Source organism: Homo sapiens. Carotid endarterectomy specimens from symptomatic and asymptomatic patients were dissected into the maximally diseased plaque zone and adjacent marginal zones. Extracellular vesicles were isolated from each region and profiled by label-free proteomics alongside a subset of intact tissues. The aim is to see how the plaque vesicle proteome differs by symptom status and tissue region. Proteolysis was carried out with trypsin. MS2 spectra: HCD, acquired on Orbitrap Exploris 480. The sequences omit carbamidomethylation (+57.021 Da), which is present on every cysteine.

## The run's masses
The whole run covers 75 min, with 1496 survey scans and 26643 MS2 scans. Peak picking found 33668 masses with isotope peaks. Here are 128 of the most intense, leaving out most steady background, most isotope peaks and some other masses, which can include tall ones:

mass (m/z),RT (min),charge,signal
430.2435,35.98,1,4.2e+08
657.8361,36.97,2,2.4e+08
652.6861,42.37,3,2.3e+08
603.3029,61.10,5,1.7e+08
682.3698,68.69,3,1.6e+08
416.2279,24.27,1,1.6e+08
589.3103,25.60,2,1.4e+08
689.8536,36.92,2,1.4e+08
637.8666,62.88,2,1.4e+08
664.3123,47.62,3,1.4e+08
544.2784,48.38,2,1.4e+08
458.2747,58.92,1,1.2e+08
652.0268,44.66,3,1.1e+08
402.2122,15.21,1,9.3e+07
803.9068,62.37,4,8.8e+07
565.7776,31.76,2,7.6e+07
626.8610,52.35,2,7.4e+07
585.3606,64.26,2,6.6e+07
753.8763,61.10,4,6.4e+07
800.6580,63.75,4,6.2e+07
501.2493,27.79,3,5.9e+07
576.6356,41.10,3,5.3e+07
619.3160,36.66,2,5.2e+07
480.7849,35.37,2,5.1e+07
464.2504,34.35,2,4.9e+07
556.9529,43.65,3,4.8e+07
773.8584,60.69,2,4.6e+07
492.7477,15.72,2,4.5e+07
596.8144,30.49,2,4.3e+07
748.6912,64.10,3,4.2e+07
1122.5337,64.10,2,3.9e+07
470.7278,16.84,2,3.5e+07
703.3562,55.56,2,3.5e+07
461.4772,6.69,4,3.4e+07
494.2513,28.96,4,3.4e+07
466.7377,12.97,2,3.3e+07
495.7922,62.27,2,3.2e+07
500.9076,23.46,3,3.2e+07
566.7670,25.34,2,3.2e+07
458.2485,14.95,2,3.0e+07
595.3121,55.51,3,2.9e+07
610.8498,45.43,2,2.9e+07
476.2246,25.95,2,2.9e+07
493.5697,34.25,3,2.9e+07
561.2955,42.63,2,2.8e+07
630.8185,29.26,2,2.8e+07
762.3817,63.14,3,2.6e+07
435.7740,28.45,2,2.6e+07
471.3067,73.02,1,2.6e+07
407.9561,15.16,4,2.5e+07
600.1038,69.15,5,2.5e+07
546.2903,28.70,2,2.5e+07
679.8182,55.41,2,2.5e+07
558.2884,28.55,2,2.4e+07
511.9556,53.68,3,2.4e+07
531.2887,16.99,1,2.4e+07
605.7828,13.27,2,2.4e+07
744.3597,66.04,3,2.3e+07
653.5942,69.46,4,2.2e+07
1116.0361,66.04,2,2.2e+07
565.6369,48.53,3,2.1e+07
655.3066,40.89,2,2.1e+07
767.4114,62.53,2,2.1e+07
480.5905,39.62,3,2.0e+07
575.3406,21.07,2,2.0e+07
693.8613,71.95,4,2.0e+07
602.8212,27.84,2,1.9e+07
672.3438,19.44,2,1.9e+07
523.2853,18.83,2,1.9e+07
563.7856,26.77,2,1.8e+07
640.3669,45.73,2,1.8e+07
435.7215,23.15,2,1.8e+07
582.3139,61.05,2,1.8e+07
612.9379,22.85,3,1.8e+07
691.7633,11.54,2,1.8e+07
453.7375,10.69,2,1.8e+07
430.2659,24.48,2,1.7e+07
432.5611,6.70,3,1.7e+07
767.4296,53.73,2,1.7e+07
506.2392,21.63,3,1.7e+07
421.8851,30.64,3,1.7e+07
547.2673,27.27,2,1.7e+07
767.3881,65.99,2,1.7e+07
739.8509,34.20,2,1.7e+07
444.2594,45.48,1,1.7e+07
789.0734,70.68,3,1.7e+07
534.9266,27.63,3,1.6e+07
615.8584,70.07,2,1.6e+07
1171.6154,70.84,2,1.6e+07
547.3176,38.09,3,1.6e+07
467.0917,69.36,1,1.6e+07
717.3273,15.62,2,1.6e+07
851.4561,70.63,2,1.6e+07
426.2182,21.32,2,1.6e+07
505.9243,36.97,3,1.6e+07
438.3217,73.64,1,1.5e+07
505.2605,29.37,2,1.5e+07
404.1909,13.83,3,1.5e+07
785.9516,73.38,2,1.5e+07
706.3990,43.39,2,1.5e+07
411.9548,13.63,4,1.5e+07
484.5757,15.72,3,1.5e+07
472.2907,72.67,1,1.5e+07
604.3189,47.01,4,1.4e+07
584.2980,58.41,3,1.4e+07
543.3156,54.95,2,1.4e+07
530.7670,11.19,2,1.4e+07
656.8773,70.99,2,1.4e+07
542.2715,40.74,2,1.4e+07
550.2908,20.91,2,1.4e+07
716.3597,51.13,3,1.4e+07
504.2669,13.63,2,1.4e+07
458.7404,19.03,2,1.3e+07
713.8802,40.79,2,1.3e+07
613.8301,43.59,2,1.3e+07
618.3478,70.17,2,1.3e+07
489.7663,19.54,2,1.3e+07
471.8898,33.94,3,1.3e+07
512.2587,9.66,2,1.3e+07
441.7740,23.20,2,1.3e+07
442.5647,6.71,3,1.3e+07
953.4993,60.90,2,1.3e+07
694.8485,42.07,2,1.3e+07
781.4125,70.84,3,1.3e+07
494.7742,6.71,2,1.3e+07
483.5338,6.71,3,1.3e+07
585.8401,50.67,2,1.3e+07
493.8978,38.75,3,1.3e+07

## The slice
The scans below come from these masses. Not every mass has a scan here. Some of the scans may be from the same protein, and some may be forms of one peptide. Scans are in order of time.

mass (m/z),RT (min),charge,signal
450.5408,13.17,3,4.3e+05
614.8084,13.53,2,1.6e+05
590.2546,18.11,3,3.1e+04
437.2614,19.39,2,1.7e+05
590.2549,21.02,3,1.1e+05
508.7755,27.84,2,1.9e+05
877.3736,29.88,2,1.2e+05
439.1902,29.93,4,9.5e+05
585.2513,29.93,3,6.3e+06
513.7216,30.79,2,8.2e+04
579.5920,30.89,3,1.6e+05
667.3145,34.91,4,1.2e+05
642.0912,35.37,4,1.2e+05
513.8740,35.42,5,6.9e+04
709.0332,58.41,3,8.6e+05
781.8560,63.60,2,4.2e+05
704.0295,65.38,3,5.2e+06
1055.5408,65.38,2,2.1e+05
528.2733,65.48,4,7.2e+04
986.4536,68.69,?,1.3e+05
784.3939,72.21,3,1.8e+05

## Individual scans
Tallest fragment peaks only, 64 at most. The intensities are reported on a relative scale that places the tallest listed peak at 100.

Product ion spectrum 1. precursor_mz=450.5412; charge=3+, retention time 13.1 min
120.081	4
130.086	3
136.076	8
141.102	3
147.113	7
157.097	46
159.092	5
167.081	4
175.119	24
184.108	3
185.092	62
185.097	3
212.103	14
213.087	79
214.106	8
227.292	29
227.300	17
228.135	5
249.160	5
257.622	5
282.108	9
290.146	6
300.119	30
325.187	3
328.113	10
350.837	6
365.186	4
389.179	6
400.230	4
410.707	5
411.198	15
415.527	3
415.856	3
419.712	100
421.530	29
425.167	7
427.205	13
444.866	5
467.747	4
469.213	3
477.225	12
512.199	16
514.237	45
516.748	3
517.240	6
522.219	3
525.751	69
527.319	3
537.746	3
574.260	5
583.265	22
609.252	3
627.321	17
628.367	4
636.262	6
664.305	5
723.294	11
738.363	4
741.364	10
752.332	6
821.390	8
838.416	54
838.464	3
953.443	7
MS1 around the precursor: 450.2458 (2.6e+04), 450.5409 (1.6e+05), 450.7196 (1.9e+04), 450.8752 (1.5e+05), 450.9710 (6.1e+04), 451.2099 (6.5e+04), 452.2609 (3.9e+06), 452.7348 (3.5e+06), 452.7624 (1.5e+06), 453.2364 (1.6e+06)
First choice: SPDPDPNLSHDR
ID confidence: 0.98
Also possible: none
Peaks accounted for:
* 175.119 = y1 +R
* 290.146 = y2 +D
* 427.205 = y3 +H
* 214.106 = y3(2+)
* 514.237 = y4 +S
* 257.622 = y4(2+)
* 627.321 = y5 +L
* 741.364 = y6 +N
* 838.416 = y7 +P
* 419.712 = y7(2+)
* 953.443 = y8 +D
* 477.225 = y8(2+)
* 525.751 = y9(2+) +P
* 350.837 = y9(3+)
* 583.265 = y10(2+) +D
* 389.179 = y10(3+)
* 421.530 = y11(3+) +P
* 185.092 = b2 +SP
* 300.119 = b3 +D
* 512.199 = b5 +PD
* 609.252 = b6 +P
* 723.294 = b7 +N
* 821.390 = y7-17
* 410.707 = y7-18(2+)
* 411.198 = y7-17(2+)
* 516.748 = y9-18(2+)
* 517.240 = y9-17(2+)
* 574.260 = y10-18(2+)
* 167.081 = b2-18
* 282.108 = b3-18
* 157.097 = a2
* 444.866 = p-17(3+)
* 184.108 = int PN-28
* 212.103 = int PN
* 213.087 = int PD
* 228.135 = int NL
* 325.187 = int PNL
* 328.113 = int DPD
* 425.167 = int PDPD
* 522.219 = int PDPDP
* 636.262 = int PDPDPN
* 664.305 = int PNLSHD

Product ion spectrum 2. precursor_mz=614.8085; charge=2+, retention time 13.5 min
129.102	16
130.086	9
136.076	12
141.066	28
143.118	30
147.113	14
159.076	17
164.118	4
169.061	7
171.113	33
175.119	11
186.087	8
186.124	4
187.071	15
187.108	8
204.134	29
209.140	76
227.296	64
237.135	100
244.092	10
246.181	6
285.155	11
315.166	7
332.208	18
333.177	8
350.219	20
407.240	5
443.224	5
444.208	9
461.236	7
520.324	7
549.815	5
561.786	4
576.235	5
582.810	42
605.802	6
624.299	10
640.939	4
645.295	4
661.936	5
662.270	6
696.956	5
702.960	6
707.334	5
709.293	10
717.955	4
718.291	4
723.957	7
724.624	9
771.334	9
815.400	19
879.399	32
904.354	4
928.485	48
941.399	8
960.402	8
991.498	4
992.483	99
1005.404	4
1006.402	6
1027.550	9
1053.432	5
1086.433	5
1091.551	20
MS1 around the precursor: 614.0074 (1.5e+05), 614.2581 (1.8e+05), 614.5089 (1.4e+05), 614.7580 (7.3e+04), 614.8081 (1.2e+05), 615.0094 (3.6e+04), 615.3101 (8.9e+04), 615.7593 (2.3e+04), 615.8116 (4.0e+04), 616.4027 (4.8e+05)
First choice: HVIGLQ(+0.98)M(+15.99)GSNR
ID confidence: 0.50
Also possible: HVIGLQM(+15.99)GSN(+0.98)R (0.40)
The peaks do not settle the modification site.
Fragments explained for the first candidate:
* 175.119 = y1 +R
* 709.293 = y6
* 879.399 = y8 +GL
* 992.483 = y9 +I
* 1091.551 = y10 +V
* 237.135 = b2 +HV
* 350.219 = b3 +I
* 407.240 = b4 +G
* 520.324 = b5 +L
* 645.295 = y6-64
* 815.400 = y8-64
* 928.485 = y9-64
* 1027.550 = y10-64
* 332.208 = b3-18
* 209.140 = a2
* 582.810 = p-64(2+)
* 605.802 = p-18(2+)

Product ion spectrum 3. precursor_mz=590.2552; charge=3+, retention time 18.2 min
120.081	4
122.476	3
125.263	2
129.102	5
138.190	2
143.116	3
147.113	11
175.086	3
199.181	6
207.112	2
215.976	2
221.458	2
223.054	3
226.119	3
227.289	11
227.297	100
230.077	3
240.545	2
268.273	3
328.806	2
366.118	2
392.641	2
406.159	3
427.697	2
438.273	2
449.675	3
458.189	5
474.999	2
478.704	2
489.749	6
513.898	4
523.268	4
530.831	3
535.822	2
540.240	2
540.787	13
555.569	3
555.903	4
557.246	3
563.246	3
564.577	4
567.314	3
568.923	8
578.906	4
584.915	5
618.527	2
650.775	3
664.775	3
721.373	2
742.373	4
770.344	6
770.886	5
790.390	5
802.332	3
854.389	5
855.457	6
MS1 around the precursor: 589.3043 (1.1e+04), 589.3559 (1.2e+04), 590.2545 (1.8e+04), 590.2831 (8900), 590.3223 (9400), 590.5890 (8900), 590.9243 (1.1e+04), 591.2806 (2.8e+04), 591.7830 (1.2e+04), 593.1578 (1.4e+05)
First choice: NDGHYRGDP(+15.99)NWFM(+15.99)K
ID confidence: 0.20
Also possible: NDGHYRGDPNW(+15.99)FM(+15.99)K (0.20)
The peaks do not settle the modification site.
Fragments explained for the first candidate:
* 147.113 = y1 +K
* 854.389 = y6
* 427.697 = y6(2+)
* 770.344 = y12(2+)
* 513.898 = y12(3+)
* 230.077 = b2 +ND
* 458.189 = b8(2+)
* 664.775 = b11(2+) +P(+15.99)NW
* 129.102 = y1-18
* 790.390 = y6-64
* 449.675 = b8-17(2+)
* 568.923 = p-64(3+)
* 120.081 = Imm-F

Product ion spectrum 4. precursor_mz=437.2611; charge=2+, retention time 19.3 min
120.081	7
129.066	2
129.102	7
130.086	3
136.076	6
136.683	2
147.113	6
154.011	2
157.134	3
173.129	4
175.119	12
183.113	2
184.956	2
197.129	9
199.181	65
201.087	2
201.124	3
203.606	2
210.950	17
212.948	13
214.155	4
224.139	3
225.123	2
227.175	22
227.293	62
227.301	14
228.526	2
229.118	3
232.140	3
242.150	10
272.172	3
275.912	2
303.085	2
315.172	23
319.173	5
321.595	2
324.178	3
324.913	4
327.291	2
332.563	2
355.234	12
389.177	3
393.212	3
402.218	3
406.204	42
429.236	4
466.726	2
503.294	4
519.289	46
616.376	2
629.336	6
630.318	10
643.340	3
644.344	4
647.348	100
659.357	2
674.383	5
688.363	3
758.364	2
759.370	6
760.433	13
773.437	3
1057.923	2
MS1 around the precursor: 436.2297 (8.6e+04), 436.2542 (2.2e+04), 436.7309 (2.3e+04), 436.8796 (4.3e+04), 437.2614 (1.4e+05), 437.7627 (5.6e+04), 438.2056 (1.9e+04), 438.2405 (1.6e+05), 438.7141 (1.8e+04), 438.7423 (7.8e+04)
First choice: IIQISSGR
ID confidence: 0.99
Also possible: none
Peaks accounted for:
* 175.119 = y1 +R
* 232.140 = y2 +G
* 319.173 = y3 +S
* 406.204 = y4 +S
* 203.606 = y4(2+)
* 519.289 = y5 +I
* 647.348 = y6 +Q
* 324.178 = y6(2+)
* 760.433 = y7 +I
* 227.175 = b2 +II
* 355.234 = b3 +Q
* 389.177 = y4-17
* 629.336 = y6-18
* 630.318 = y6-17
* 315.172 = y6-18(2+)
* 199.181 = a2
* 173.129 = int IS-28
* 183.113 = int IS-18
* 201.124 = int IS
* 214.155 = int IQ-28
* 242.150 = int IQ

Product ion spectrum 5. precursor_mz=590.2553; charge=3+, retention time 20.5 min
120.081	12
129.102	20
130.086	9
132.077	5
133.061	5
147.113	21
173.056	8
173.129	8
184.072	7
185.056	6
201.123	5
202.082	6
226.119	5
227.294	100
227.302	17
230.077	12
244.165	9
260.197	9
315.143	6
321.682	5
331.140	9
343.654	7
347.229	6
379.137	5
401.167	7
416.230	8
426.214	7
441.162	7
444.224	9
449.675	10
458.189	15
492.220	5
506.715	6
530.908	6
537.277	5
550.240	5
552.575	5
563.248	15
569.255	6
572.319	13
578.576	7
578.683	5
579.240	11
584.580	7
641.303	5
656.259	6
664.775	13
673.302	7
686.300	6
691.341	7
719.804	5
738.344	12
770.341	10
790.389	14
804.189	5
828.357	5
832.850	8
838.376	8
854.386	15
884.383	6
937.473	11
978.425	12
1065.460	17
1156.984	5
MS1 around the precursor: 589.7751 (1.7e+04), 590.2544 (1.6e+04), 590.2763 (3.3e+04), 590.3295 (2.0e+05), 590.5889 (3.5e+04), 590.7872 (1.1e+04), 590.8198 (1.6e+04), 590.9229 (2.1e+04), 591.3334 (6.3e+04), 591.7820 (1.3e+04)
First choice: NDGHYRGDPNW(+15.99)FM(+15.99)K
ID confidence: 0.30
Also possible: NDGHYRGDP(+15.99)NWFM(+15.99)K (0.05)
The peaks do not settle the modification site.
Fragments explained for the first candidate:
* 147.113 = y1 +K
* 854.386 = y6
* 673.302 = y10(2+)
* 770.341 = y12(2+) +GH
* 230.077 = b2 +ND
* 458.189 = b8(2+)
* 506.715 = b9(2+) +P
* 664.775 = b11(2+) +NW(+15.99)
* 129.102 = y1-18
* 130.086 = y1-17
* 790.389 = y6-64
* 641.303 = y10-64(2+)
* 738.344 = y12-64(2+)
* 449.675 = b8-17(2+)
* 656.259 = b11-17(2+)
* 202.082 = a2
* 584.580 = p-17(3+)
* 492.220 = int YRGD
* 120.081 = Imm-F

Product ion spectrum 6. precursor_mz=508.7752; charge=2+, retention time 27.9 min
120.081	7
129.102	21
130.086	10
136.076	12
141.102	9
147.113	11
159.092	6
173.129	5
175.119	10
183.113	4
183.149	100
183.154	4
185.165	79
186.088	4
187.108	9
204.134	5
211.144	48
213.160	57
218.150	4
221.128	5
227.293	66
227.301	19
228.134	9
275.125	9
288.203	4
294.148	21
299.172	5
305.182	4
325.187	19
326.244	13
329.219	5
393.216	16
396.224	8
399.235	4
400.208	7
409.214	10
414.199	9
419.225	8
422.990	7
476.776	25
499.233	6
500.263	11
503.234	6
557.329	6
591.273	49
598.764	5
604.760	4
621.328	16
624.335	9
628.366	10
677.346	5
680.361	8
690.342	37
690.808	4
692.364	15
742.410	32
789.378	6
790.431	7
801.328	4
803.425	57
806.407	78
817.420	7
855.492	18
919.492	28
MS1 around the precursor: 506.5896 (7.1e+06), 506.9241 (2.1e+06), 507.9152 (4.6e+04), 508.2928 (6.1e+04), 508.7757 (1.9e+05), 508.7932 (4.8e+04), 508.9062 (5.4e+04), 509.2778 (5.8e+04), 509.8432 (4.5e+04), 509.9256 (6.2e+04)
First choice: PLNALDVM(+15.99)K
ID confidence: 0.99
Also possible: none
Peaks accounted for:
* 147.113 = y1 +K
* 294.148 = y2 +M(+15.99)
* 393.216 = y3 +V
* 621.328 = y5 +LD
* 692.364 = y6 +A
* 806.407 = y7 +N
* 919.492 = y8 +L
* 211.144 = b2 +PL
* 325.187 = b3 +N
* 396.224 = b4 +A
* 624.335 = b6 +LD
* 129.102 = y1-18
* 130.086 = y1-17
* 329.219 = y3-64
* 557.329 = y5-64
* 628.366 = y6-64
* 742.410 = y7-64
* 789.378 = y7-17
* 855.492 = y8-64
* 183.149 = a2
* 476.776 = p-64(2+)
* 500.263 = p-17(2+)
* 299.172 = int LNA
* 414.199 = int NALD

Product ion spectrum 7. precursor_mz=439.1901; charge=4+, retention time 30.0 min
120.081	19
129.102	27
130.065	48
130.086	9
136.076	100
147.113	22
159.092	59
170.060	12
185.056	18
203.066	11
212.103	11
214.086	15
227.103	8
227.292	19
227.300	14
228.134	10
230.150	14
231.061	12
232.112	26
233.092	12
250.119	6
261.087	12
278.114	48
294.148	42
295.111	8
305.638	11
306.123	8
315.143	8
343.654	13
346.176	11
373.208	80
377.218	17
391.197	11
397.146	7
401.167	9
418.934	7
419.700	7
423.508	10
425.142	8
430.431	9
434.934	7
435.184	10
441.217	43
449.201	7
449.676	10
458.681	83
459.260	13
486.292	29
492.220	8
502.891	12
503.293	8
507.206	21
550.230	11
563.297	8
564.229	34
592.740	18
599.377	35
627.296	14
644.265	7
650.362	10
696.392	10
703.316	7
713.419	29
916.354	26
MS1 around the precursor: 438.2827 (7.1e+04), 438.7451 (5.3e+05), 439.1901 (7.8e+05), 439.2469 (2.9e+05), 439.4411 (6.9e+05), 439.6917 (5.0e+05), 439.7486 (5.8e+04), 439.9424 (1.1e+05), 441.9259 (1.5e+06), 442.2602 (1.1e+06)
First choice: N(+0.98)DGHYRGDPNWFM(+15.99)K
ID confidence: 0.98
Also possible: none
Peaks accounted for:
* 147.113 = y1 +K
* 294.148 = y2 +M(+15.99)
* 441.217 = y3 +F
* 627.296 = y4 +W
* 419.700 = y6(2+) +PN
* 231.061 = b2 +N(+0.98)D
* 425.142 = b4 +GH
* 401.167 = b7(2+) +YRG
* 916.354 = b8 +D
* 458.681 = b8(2+)
* 306.123 = b8(3+)
* 507.206 = b9(2+) +P
* 564.229 = b10(2+) +N
* 129.102 = y1-18
* 130.086 = y1-17
* 230.150 = y2-64
* 377.218 = y3-64
* 563.297 = y4-64
* 305.638 = y4-17(2+)
* 449.676 = b8-18(2+)
* 203.066 = a2
* 397.146 = a4
* 434.934 = p-17(4+)
* 212.103 = int PN
* 295.111 = int FM(+15.99)
* 492.220 = int YRGD
* 120.081 = Imm-F
* 136.076 = Imm-Y
* 159.092 = Imm-W
* 435.184 = p-17(4+) iso1

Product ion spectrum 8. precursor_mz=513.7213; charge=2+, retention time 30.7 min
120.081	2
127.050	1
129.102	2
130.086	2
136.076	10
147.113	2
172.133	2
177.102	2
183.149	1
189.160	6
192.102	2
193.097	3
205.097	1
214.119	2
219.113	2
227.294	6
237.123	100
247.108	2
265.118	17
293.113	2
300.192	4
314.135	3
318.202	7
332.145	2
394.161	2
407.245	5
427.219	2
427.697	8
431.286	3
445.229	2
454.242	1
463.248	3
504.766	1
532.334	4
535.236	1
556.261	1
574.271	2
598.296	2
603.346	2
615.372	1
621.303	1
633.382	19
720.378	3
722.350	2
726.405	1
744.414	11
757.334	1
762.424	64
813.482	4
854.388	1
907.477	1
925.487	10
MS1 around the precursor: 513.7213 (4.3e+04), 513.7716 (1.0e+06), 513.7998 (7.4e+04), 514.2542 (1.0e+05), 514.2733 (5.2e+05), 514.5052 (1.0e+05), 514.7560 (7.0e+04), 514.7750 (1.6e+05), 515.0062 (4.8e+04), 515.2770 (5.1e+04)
First choice: GDPNW(+15.99)FM(+15.99)K
ID confidence: 0.35
Also possible: none
Peaks accounted for:
* 147.113 = y1 +K
* 757.334 = y5
* 854.388 = y6 +P
* 427.697 = y6(2+)
* 129.102 = y1-18
* 130.086 = y1-17
* 120.081 = Imm-F

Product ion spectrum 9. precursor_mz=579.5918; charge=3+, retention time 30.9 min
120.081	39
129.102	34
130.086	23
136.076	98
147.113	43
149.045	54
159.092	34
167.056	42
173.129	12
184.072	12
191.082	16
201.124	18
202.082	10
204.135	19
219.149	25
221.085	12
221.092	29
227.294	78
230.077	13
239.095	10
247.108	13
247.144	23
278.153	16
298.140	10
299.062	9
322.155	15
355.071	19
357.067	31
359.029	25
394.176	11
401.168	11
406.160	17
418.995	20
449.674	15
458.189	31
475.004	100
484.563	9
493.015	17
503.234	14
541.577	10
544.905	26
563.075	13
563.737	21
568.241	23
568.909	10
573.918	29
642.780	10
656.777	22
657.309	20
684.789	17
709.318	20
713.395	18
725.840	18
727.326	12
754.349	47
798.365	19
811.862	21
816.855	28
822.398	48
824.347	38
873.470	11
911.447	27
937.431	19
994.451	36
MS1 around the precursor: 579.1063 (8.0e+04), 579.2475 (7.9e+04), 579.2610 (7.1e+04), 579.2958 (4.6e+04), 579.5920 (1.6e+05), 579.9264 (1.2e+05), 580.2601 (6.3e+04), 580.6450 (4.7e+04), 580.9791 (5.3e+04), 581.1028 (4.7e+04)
First choice: NDGHYRGDPNWFMK
ID confidence: 0.99
Also possible: none
Peaks accounted for:
* 147.113 = y1 +K
* 278.153 = y2 +M
* 822.398 = y6
* 937.431 = y7 +D
* 994.451 = y8 +G
* 657.309 = y10(2+) +YR
* 725.840 = y11(2+) +H
* 754.349 = y12(2+) +G
* 503.234 = y12(3+)
* 811.862 = y13(2+) +D
* 541.577 = y13(3+)
* 230.077 = b2 +ND
* 458.189 = b8(2+)
* 563.737 = b10(2+) +PN
* 656.777 = b11(2+) +W
* 129.102 = y1-18
* 130.086 = y1-17
* 449.674 = b8-17(2+)
* 202.082 = a2
* 573.918 = p-17(3+)
* 120.081 = Imm-F
* 136.076 = Imm-Y
* 159.092 = Imm-W

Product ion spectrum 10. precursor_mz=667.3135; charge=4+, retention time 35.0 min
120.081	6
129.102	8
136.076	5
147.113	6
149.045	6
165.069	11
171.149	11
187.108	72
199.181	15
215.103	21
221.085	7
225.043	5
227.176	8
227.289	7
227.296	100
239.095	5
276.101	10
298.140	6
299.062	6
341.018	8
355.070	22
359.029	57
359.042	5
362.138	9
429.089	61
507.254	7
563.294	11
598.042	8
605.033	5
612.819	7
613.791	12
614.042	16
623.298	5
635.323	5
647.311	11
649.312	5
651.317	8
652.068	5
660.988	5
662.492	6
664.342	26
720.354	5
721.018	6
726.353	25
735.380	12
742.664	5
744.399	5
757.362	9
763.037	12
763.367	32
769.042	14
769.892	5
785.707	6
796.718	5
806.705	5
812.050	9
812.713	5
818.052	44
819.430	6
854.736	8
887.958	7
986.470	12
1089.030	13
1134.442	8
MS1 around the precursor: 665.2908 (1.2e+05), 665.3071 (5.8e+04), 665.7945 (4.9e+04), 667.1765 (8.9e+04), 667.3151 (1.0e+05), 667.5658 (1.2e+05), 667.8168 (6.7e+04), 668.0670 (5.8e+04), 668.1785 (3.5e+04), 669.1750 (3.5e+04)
First choice: DVM(+15.99)QGTDEHVVCKVQHPN(+0.98)GNKEK
ID confidence: 0.60
Also possible: DVM(+15.99)QGTDEHVVCKVQHPNGN(+0.98)KEK (0.15); DVM(+15.99)QGTDEHVVCKVQ(+0.98)HPNGNKEK (0.10)
The peaks do not settle the modification site.
Fragments explained for the first candidate:
* 147.113 = y1 +K
* 720.354 = y12(2+)
* 769.892 = y13(2+) +V
* 819.430 = y14(2+) +V
* 887.958 = y15(2+) +H
* 635.323 = y16(3+) +E
* 1089.030 = y19(2+) +GTD
* 726.353 = y19(3+)
* 769.042 = y20(3+) +Q
* 818.052 = y21(3+) +M(+15.99)
* 613.791 = y21(4+)
* 215.103 = b2 +DV
* 362.138 = b3 +M(+15.99)
* 129.102 = y1-18
* 298.140 = b3-64
* 187.108 = a2
* 651.317 = p-64(4+)
* 614.042 = y21(4+) iso1

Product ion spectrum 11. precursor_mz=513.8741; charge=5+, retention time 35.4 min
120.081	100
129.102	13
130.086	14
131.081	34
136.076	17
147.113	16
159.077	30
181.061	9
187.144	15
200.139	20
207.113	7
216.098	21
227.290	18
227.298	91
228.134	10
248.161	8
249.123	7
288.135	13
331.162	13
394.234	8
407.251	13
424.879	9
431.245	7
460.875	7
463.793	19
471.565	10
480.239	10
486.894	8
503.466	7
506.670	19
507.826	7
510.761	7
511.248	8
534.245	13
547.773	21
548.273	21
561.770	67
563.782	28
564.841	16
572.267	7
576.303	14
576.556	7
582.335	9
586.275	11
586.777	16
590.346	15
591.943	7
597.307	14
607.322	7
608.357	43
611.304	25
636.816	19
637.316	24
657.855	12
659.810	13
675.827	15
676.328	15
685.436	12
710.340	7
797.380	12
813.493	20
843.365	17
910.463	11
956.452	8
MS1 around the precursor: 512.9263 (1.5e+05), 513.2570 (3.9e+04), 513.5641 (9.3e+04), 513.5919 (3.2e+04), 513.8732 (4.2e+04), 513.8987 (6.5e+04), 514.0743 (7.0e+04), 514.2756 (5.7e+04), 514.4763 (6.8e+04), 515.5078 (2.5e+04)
First choice: NLEHLTHGGYVESTTLQIRPATK
ID confidence: 0.99
Also possible: none
Peaks accounted for:
* 147.113 = y1 +K
* 248.161 = y2 +T
* 685.436 = y6
* 813.493 = y7 +Q
* 407.251 = y7(2+)
* 463.793 = y8(2+) +L
* 564.841 = y10(2+) +TT
* 608.357 = y11(2+) +S
* 228.134 = b2 +NL
* 607.322 = b5 +EHL
* 480.239 = b9(2+)
* 561.770 = b10(2+) +Y
* 611.304 = b11(2+) +V
* 675.827 = b12(2+) +E
* 129.102 = y1-18
* 130.086 = y1-17
* 710.340 = b13-18(2+)
* 200.139 = a2
* 136.076 = Imm-Y
* 676.328 = b12(2+) iso1

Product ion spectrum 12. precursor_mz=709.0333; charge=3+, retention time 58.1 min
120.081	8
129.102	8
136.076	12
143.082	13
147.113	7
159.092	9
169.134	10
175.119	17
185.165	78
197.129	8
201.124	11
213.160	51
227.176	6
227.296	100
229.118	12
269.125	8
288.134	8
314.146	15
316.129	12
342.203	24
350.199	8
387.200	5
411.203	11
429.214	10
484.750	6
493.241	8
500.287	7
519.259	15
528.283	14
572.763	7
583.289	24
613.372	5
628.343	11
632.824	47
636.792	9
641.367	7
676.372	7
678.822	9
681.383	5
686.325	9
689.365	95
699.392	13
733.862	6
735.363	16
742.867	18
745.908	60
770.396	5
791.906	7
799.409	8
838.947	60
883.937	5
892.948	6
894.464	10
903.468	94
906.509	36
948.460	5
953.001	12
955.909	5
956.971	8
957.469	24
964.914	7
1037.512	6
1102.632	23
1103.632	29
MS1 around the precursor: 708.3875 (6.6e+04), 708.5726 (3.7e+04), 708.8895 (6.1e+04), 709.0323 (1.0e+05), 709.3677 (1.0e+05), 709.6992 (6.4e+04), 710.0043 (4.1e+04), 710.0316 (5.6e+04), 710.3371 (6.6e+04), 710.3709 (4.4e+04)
First choice: LVEWIIVQCGP(+15.99)DVGRPDR
ID confidence: 0.70
Also possible: none
Peaks accounted for:
* 175.119 = y1 +R
* 387.200 = y3 +PD
* 699.392 = y6 +VGR
* 350.199 = y6(2+)
* 572.763 = y10(2+)
* 636.792 = y11(2+) +Q
* 686.325 = y12(2+) +V
* 742.867 = y13(2+) +I
* 799.409 = y14(2+) +I
* 956.971 = y16(2+) +EW
* 213.160 = b2 +LV
* 342.203 = b3 +E
* 528.283 = b4 +W
* 641.367 = b5 +I
* 583.289 = y5-17
* 681.383 = y6-18
* 733.862 = y13-18(2+)
* 883.937 = y15-17(2+)
* 948.460 = y16-17(2+)
* 185.165 = a2
* 500.287 = a4
* 613.372 = a5
* 411.203 = int EWI-18
* 429.214 = int EWI
* 159.092 = Imm-W

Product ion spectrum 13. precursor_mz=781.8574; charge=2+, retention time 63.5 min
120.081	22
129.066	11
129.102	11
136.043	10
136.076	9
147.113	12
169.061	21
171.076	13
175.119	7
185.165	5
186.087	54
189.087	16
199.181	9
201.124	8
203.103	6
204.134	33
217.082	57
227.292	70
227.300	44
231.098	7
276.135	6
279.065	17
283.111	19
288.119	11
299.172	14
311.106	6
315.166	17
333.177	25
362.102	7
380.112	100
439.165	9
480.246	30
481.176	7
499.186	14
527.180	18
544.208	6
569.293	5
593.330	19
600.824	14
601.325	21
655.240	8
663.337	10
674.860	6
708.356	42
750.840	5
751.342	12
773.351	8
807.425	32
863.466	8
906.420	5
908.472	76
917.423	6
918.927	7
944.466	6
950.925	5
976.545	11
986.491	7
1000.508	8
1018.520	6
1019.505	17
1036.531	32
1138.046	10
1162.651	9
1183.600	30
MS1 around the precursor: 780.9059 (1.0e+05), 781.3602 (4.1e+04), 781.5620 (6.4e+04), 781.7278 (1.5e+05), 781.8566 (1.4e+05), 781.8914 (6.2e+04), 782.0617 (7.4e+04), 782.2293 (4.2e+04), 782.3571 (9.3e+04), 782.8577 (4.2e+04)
First choice: TDM(+31.99)FQTVDLFEGK
ID confidence: 0.90
Also possible: none
Peaks accounted for:
* 147.113 = y1 +K
* 204.134 = y2 +G
* 333.177 = y3 +E
* 480.246 = y4 +F
* 593.330 = y5 +L
* 708.356 = y6 +D
* 807.425 = y7 +V
* 908.472 = y8 +T
* 1036.531 = y9 +Q
* 1183.600 = y10 +F
* 217.082 = b2 +TD
* 380.112 = b3 +M(+31.99)
* 527.180 = b4 +F
* 655.240 = b5 +Q
* 129.102 = y1-18
* 315.166 = y3-18
* 1018.520 = y9-18
* 1019.505 = y9-17
* 362.102 = b3-18
* 189.087 = a2
* 499.186 = a4
* 201.124 = int TV
* 276.135 = int FQ
* 279.065 = int DM(+31.99)
* 283.111 = int M(+31.99)F-28
* 311.106 = int M(+31.99)F
* 439.165 = int M(+31.99)FQ
* 120.081 = Imm-F

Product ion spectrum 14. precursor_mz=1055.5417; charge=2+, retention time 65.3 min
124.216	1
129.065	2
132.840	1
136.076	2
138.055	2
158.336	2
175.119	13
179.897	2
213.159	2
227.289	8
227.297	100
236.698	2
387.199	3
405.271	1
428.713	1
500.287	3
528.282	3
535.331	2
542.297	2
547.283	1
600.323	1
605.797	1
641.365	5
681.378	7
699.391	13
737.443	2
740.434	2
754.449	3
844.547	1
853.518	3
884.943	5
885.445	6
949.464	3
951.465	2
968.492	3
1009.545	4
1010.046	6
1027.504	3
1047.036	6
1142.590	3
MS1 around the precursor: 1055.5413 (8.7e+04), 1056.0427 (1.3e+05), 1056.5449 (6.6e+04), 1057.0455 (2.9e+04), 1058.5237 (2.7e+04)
First choice: LVEWIIVQ(+0.98)CGPDVGRPDR
ID confidence: 0.99
Also possible: none
Peaks accounted for:
* 175.119 = y1 +R
* 387.199 = y3 +PD
* 600.323 = y5 +GR
* 699.391 = y6 +V
* 968.492 = y9 +GPD
* 884.943 = y15(2+)
* 949.464 = y16(2+) +E
* 213.159 = b2 +LV
* 528.282 = b4 +EW
* 641.365 = b5 +I
* 754.449 = b6 +I
* 853.518 = b7 +V
* 1142.590 = b9 +Q(+0.98)C
* 681.378 = y6-18
* 951.465 = y9-17
* 500.287 = a4
* 1047.036 = p-17(2+)
* 542.297 = int EWII
* 885.445 = y15(2+) iso1

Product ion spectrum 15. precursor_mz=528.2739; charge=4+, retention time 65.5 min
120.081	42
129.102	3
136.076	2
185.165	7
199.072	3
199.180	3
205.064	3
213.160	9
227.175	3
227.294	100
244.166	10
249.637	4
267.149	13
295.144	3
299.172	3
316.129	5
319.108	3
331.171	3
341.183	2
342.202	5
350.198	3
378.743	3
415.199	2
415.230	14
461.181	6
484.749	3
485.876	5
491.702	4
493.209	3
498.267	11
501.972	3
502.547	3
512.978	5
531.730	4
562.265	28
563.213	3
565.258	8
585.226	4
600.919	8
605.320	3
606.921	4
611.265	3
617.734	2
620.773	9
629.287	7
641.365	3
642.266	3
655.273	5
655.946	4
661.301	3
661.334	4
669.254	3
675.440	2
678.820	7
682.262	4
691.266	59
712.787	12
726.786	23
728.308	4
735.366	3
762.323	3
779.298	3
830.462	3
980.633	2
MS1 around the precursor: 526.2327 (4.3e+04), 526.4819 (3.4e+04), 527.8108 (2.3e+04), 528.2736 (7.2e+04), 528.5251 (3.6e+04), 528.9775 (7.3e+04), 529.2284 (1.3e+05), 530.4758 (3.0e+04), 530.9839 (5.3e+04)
First choice: LVEWIIVQ(+0.98)CGPDVGRPDR
ID confidence: 0.80
Also possible: none
Peaks accounted for:
* 350.198 = y6(2+)
* 484.749 = y9(2+) +GPD
* 629.287 = y11(2+) +Q(+0.98)C
* 678.820 = y12(2+) +V
* 735.366 = y13(2+) +I
* 213.160 = b2 +LV
* 342.202 = b3 +E
* 641.365 = b5 +WI
* 620.773 = y11-17(2+)
* 185.165 = a2

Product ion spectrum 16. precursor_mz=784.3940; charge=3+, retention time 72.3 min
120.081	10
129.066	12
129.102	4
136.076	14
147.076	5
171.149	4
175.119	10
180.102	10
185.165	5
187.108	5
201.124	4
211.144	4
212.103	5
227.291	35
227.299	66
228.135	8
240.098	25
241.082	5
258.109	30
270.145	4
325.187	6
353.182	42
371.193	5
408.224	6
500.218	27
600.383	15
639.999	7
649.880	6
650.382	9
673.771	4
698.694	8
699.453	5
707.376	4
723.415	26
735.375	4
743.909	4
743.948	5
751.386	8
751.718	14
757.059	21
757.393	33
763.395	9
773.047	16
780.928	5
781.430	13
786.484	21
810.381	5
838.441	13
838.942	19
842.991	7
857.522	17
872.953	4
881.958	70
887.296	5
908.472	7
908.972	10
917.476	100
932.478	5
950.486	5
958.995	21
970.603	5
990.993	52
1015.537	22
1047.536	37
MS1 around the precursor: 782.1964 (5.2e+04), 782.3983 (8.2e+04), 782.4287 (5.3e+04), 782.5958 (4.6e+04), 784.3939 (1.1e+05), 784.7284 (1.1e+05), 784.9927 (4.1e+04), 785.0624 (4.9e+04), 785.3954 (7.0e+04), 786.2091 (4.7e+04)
First choice: EQLM(+15.99)ASDDFGRDLASVQALLR
ID confidence: 0.99
Also possible: none
Peaks accounted for:
* 175.119 = y1 +R
* 600.383 = y5
* 699.453 = y6 +V
* 786.484 = y7 +S
* 857.522 = y8 +A
* 970.603 = y9 +L
* 649.880 = y12(2+) +GRD
* 723.415 = y13(2+) +F
* 780.928 = y14(2+) +D
* 838.441 = y15(2+) +D
* 881.958 = y16(2+) +S
* 917.476 = y17(2+) +A
* 990.993 = y18(2+) +M(+15.99)
* 1047.536 = y19(2+) +L
* 698.694 = y19(3+)
* 258.109 = b2 +EQ
* 371.193 = b3 +L
* 872.953 = y16-18(2+)
* 908.472 = y17-18(2+)
* 908.972 = y17-17(2+)
* 958.995 = y18-64(2+)
* 1015.537 = y19-64(2+)
* 240.098 = b2-18
* 241.082 = b2-17
* 353.182 = b3-18
* 500.218 = b4-18
* 187.108 = int SV
* 228.135 = int VQ
* 120.081 = Imm-F
* 650.382 = y12(2+) iso1
* 838.942 = y15(2+) iso1

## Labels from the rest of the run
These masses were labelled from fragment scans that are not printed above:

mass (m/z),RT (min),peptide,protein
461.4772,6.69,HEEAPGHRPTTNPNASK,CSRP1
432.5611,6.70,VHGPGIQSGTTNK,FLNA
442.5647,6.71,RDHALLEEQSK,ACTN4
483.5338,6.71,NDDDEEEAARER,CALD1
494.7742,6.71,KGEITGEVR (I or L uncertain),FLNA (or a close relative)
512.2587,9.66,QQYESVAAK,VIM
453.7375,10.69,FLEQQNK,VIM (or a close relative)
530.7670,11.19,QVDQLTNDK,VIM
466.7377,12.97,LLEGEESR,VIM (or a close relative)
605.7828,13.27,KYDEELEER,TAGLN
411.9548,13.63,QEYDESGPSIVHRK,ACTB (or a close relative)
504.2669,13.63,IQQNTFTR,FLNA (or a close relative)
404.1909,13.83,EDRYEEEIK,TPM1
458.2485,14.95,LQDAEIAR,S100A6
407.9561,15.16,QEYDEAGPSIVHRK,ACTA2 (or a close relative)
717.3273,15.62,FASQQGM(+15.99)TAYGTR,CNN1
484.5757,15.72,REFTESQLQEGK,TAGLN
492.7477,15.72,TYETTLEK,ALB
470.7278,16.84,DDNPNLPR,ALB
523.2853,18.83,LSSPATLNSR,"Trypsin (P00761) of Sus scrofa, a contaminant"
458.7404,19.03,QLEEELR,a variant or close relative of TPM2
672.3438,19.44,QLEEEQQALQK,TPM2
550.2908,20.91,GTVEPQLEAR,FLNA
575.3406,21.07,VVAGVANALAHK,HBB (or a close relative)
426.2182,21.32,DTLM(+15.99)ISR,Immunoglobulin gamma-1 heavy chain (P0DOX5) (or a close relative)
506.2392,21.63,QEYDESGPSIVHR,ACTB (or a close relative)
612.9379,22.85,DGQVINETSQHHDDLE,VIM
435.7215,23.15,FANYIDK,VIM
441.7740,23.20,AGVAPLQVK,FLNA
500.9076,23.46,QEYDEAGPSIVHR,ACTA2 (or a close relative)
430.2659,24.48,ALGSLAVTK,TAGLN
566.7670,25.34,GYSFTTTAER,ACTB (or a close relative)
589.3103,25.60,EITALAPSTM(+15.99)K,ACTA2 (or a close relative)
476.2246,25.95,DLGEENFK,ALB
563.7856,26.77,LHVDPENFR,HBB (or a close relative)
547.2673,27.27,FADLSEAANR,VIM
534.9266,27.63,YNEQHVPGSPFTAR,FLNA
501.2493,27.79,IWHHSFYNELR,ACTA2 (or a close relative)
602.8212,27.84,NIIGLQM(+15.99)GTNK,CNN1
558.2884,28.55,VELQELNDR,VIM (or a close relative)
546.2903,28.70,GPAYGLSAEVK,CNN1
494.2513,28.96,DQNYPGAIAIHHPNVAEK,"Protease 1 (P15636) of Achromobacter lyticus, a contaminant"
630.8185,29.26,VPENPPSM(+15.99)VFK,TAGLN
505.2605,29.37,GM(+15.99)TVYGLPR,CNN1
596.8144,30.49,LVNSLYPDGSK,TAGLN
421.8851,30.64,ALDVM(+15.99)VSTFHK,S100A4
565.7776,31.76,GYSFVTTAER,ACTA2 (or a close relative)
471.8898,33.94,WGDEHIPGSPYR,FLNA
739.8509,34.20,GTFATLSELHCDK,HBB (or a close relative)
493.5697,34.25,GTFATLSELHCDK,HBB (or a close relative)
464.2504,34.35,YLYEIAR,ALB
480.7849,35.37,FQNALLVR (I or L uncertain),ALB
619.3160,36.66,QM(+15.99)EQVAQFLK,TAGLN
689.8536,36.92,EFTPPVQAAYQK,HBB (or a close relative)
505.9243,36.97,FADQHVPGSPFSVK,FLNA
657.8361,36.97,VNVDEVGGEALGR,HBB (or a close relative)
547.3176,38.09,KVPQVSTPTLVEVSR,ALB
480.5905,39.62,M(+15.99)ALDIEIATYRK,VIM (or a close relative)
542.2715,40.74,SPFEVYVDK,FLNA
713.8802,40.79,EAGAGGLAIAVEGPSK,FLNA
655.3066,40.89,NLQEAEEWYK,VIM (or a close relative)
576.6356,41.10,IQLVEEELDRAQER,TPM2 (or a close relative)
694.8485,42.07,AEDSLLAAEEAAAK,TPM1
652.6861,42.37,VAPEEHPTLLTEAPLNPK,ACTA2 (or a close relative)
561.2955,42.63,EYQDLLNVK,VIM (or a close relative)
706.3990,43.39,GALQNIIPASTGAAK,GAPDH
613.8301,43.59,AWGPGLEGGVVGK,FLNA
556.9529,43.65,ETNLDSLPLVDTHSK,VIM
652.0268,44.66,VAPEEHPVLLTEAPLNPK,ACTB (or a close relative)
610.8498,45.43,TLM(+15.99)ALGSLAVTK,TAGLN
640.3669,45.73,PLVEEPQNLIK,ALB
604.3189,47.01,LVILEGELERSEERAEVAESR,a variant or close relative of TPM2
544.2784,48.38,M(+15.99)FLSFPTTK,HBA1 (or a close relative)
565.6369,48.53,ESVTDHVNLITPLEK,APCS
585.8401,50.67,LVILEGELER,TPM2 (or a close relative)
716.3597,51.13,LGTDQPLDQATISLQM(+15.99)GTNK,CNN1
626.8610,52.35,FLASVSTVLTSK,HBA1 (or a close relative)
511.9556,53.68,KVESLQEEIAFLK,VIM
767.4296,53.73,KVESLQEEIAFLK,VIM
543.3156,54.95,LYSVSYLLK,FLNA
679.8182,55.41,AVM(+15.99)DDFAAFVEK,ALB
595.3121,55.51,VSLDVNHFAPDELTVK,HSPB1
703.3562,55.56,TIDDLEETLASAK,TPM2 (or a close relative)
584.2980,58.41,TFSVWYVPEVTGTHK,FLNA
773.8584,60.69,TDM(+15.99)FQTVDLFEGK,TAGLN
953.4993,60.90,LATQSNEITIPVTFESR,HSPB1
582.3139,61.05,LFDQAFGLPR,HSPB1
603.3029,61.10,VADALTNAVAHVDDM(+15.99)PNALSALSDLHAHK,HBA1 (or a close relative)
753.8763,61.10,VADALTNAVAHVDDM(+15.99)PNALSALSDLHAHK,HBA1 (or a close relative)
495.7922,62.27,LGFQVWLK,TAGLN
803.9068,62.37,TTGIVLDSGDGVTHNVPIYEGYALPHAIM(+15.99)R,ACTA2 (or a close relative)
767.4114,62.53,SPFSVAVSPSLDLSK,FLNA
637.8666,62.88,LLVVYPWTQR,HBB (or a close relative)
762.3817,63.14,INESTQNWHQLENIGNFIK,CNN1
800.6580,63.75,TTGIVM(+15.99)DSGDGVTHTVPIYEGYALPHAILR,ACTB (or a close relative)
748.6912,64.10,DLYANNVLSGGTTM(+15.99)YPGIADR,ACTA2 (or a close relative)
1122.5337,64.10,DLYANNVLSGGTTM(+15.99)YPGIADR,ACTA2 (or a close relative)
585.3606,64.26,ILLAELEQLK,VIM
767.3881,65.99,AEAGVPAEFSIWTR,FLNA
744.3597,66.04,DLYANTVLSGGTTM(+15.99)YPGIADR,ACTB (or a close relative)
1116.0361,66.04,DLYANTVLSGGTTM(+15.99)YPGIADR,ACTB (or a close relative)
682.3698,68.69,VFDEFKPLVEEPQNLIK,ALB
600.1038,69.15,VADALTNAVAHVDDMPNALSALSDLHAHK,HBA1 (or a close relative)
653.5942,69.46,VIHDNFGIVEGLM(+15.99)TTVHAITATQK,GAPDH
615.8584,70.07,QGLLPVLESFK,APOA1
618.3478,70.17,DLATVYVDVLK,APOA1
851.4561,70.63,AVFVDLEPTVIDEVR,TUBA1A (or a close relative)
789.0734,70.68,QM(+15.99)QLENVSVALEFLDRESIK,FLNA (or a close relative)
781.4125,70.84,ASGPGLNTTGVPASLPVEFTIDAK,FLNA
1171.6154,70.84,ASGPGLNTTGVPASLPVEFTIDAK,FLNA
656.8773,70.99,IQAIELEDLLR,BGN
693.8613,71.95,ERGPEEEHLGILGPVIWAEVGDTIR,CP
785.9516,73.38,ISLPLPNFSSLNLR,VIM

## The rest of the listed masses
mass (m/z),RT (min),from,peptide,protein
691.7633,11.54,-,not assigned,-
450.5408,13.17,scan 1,SPDPDPNLSHDR,SYNPO2
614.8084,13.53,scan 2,HVIGLQ(+0.98)M(+15.99)GSNR (site uncertain),TAGLN
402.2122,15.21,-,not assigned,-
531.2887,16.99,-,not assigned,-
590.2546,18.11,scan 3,NDGHYRGDP(+15.99)NWFM(+15.99)K (only a guess),"TAGLN, if the peptide is right"
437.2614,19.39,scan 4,IIQISSGR,SYNPO2
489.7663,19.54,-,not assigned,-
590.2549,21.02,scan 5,NDGHYRGDPNW(+15.99)FM(+15.99)K (only a guess),"TAGLN, if the peptide is right"
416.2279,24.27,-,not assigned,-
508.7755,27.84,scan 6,PLNALDVM(+15.99)K,SYNPO2
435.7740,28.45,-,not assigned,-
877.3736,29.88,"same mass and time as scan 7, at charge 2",N(+0.98)DGHYRGDPNWFM(+15.99)K,TAGLN
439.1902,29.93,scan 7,N(+0.98)DGHYRGDPNWFM(+15.99)K,TAGLN
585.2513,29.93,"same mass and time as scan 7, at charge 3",N(+0.98)DGHYRGDPNWFM(+15.99)K,TAGLN
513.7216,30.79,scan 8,GDPNW(+15.99)FM(+15.99)K (only a guess),"TAGLN, if the peptide is right"
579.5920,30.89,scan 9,NDGHYRGDPNWFMK,TAGLN
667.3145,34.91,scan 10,DVM(+15.99)QGTDEHVVCKVQHPN(+0.98)GNKEK (site uncertain),IGHM
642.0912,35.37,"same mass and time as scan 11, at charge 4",NLEHLTHGGYVESTTLQIRPATK,SYNPO2
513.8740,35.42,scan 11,NLEHLTHGGYVESTTLQIRPATK,SYNPO2
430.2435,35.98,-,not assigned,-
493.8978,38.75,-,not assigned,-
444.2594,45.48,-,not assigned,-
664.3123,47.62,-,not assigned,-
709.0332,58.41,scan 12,LVEWIIVQCGP(+15.99)DVGRPDR (uncertain),"TAGLN, if the peptide is right"
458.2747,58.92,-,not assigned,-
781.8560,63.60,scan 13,TDM(+31.99)FQTVDLFEGK,TAGLN
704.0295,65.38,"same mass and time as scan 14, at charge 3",LVEWIIVQ(+0.98)CGPDVGRPDR,TAGLN
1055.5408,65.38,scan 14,LVEWIIVQ(+0.98)CGPDVGRPDR,TAGLN
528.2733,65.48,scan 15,LVEWIIVQ(+0.98)CGPDVGRPDR (uncertain),"TAGLN, if the peptide is right"
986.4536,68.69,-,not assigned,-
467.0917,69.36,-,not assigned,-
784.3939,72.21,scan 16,EQLM(+15.99)ASDDFGRDLASVQALLR,SPTAN1
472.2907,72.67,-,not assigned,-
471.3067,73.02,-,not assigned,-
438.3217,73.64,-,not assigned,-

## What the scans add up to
- Scans 1, 4, 6 and 11: 4 peptides of Synaptopodin-2 (SYNPO2, Q9UMS6). These scans cover residues 103-125, 226-237, 259-266 and 958-966 of its 1093 residues.
- Scans 2, 7, 9, 13 and 14: 4 peptides of Transgelin (TAGLN, Q01995). These scans cover residues 30-47, 109-121, 141-154 and 173-183 of its 201 residues. Scans 3, 5, 8, 12 and 15 may belong here too.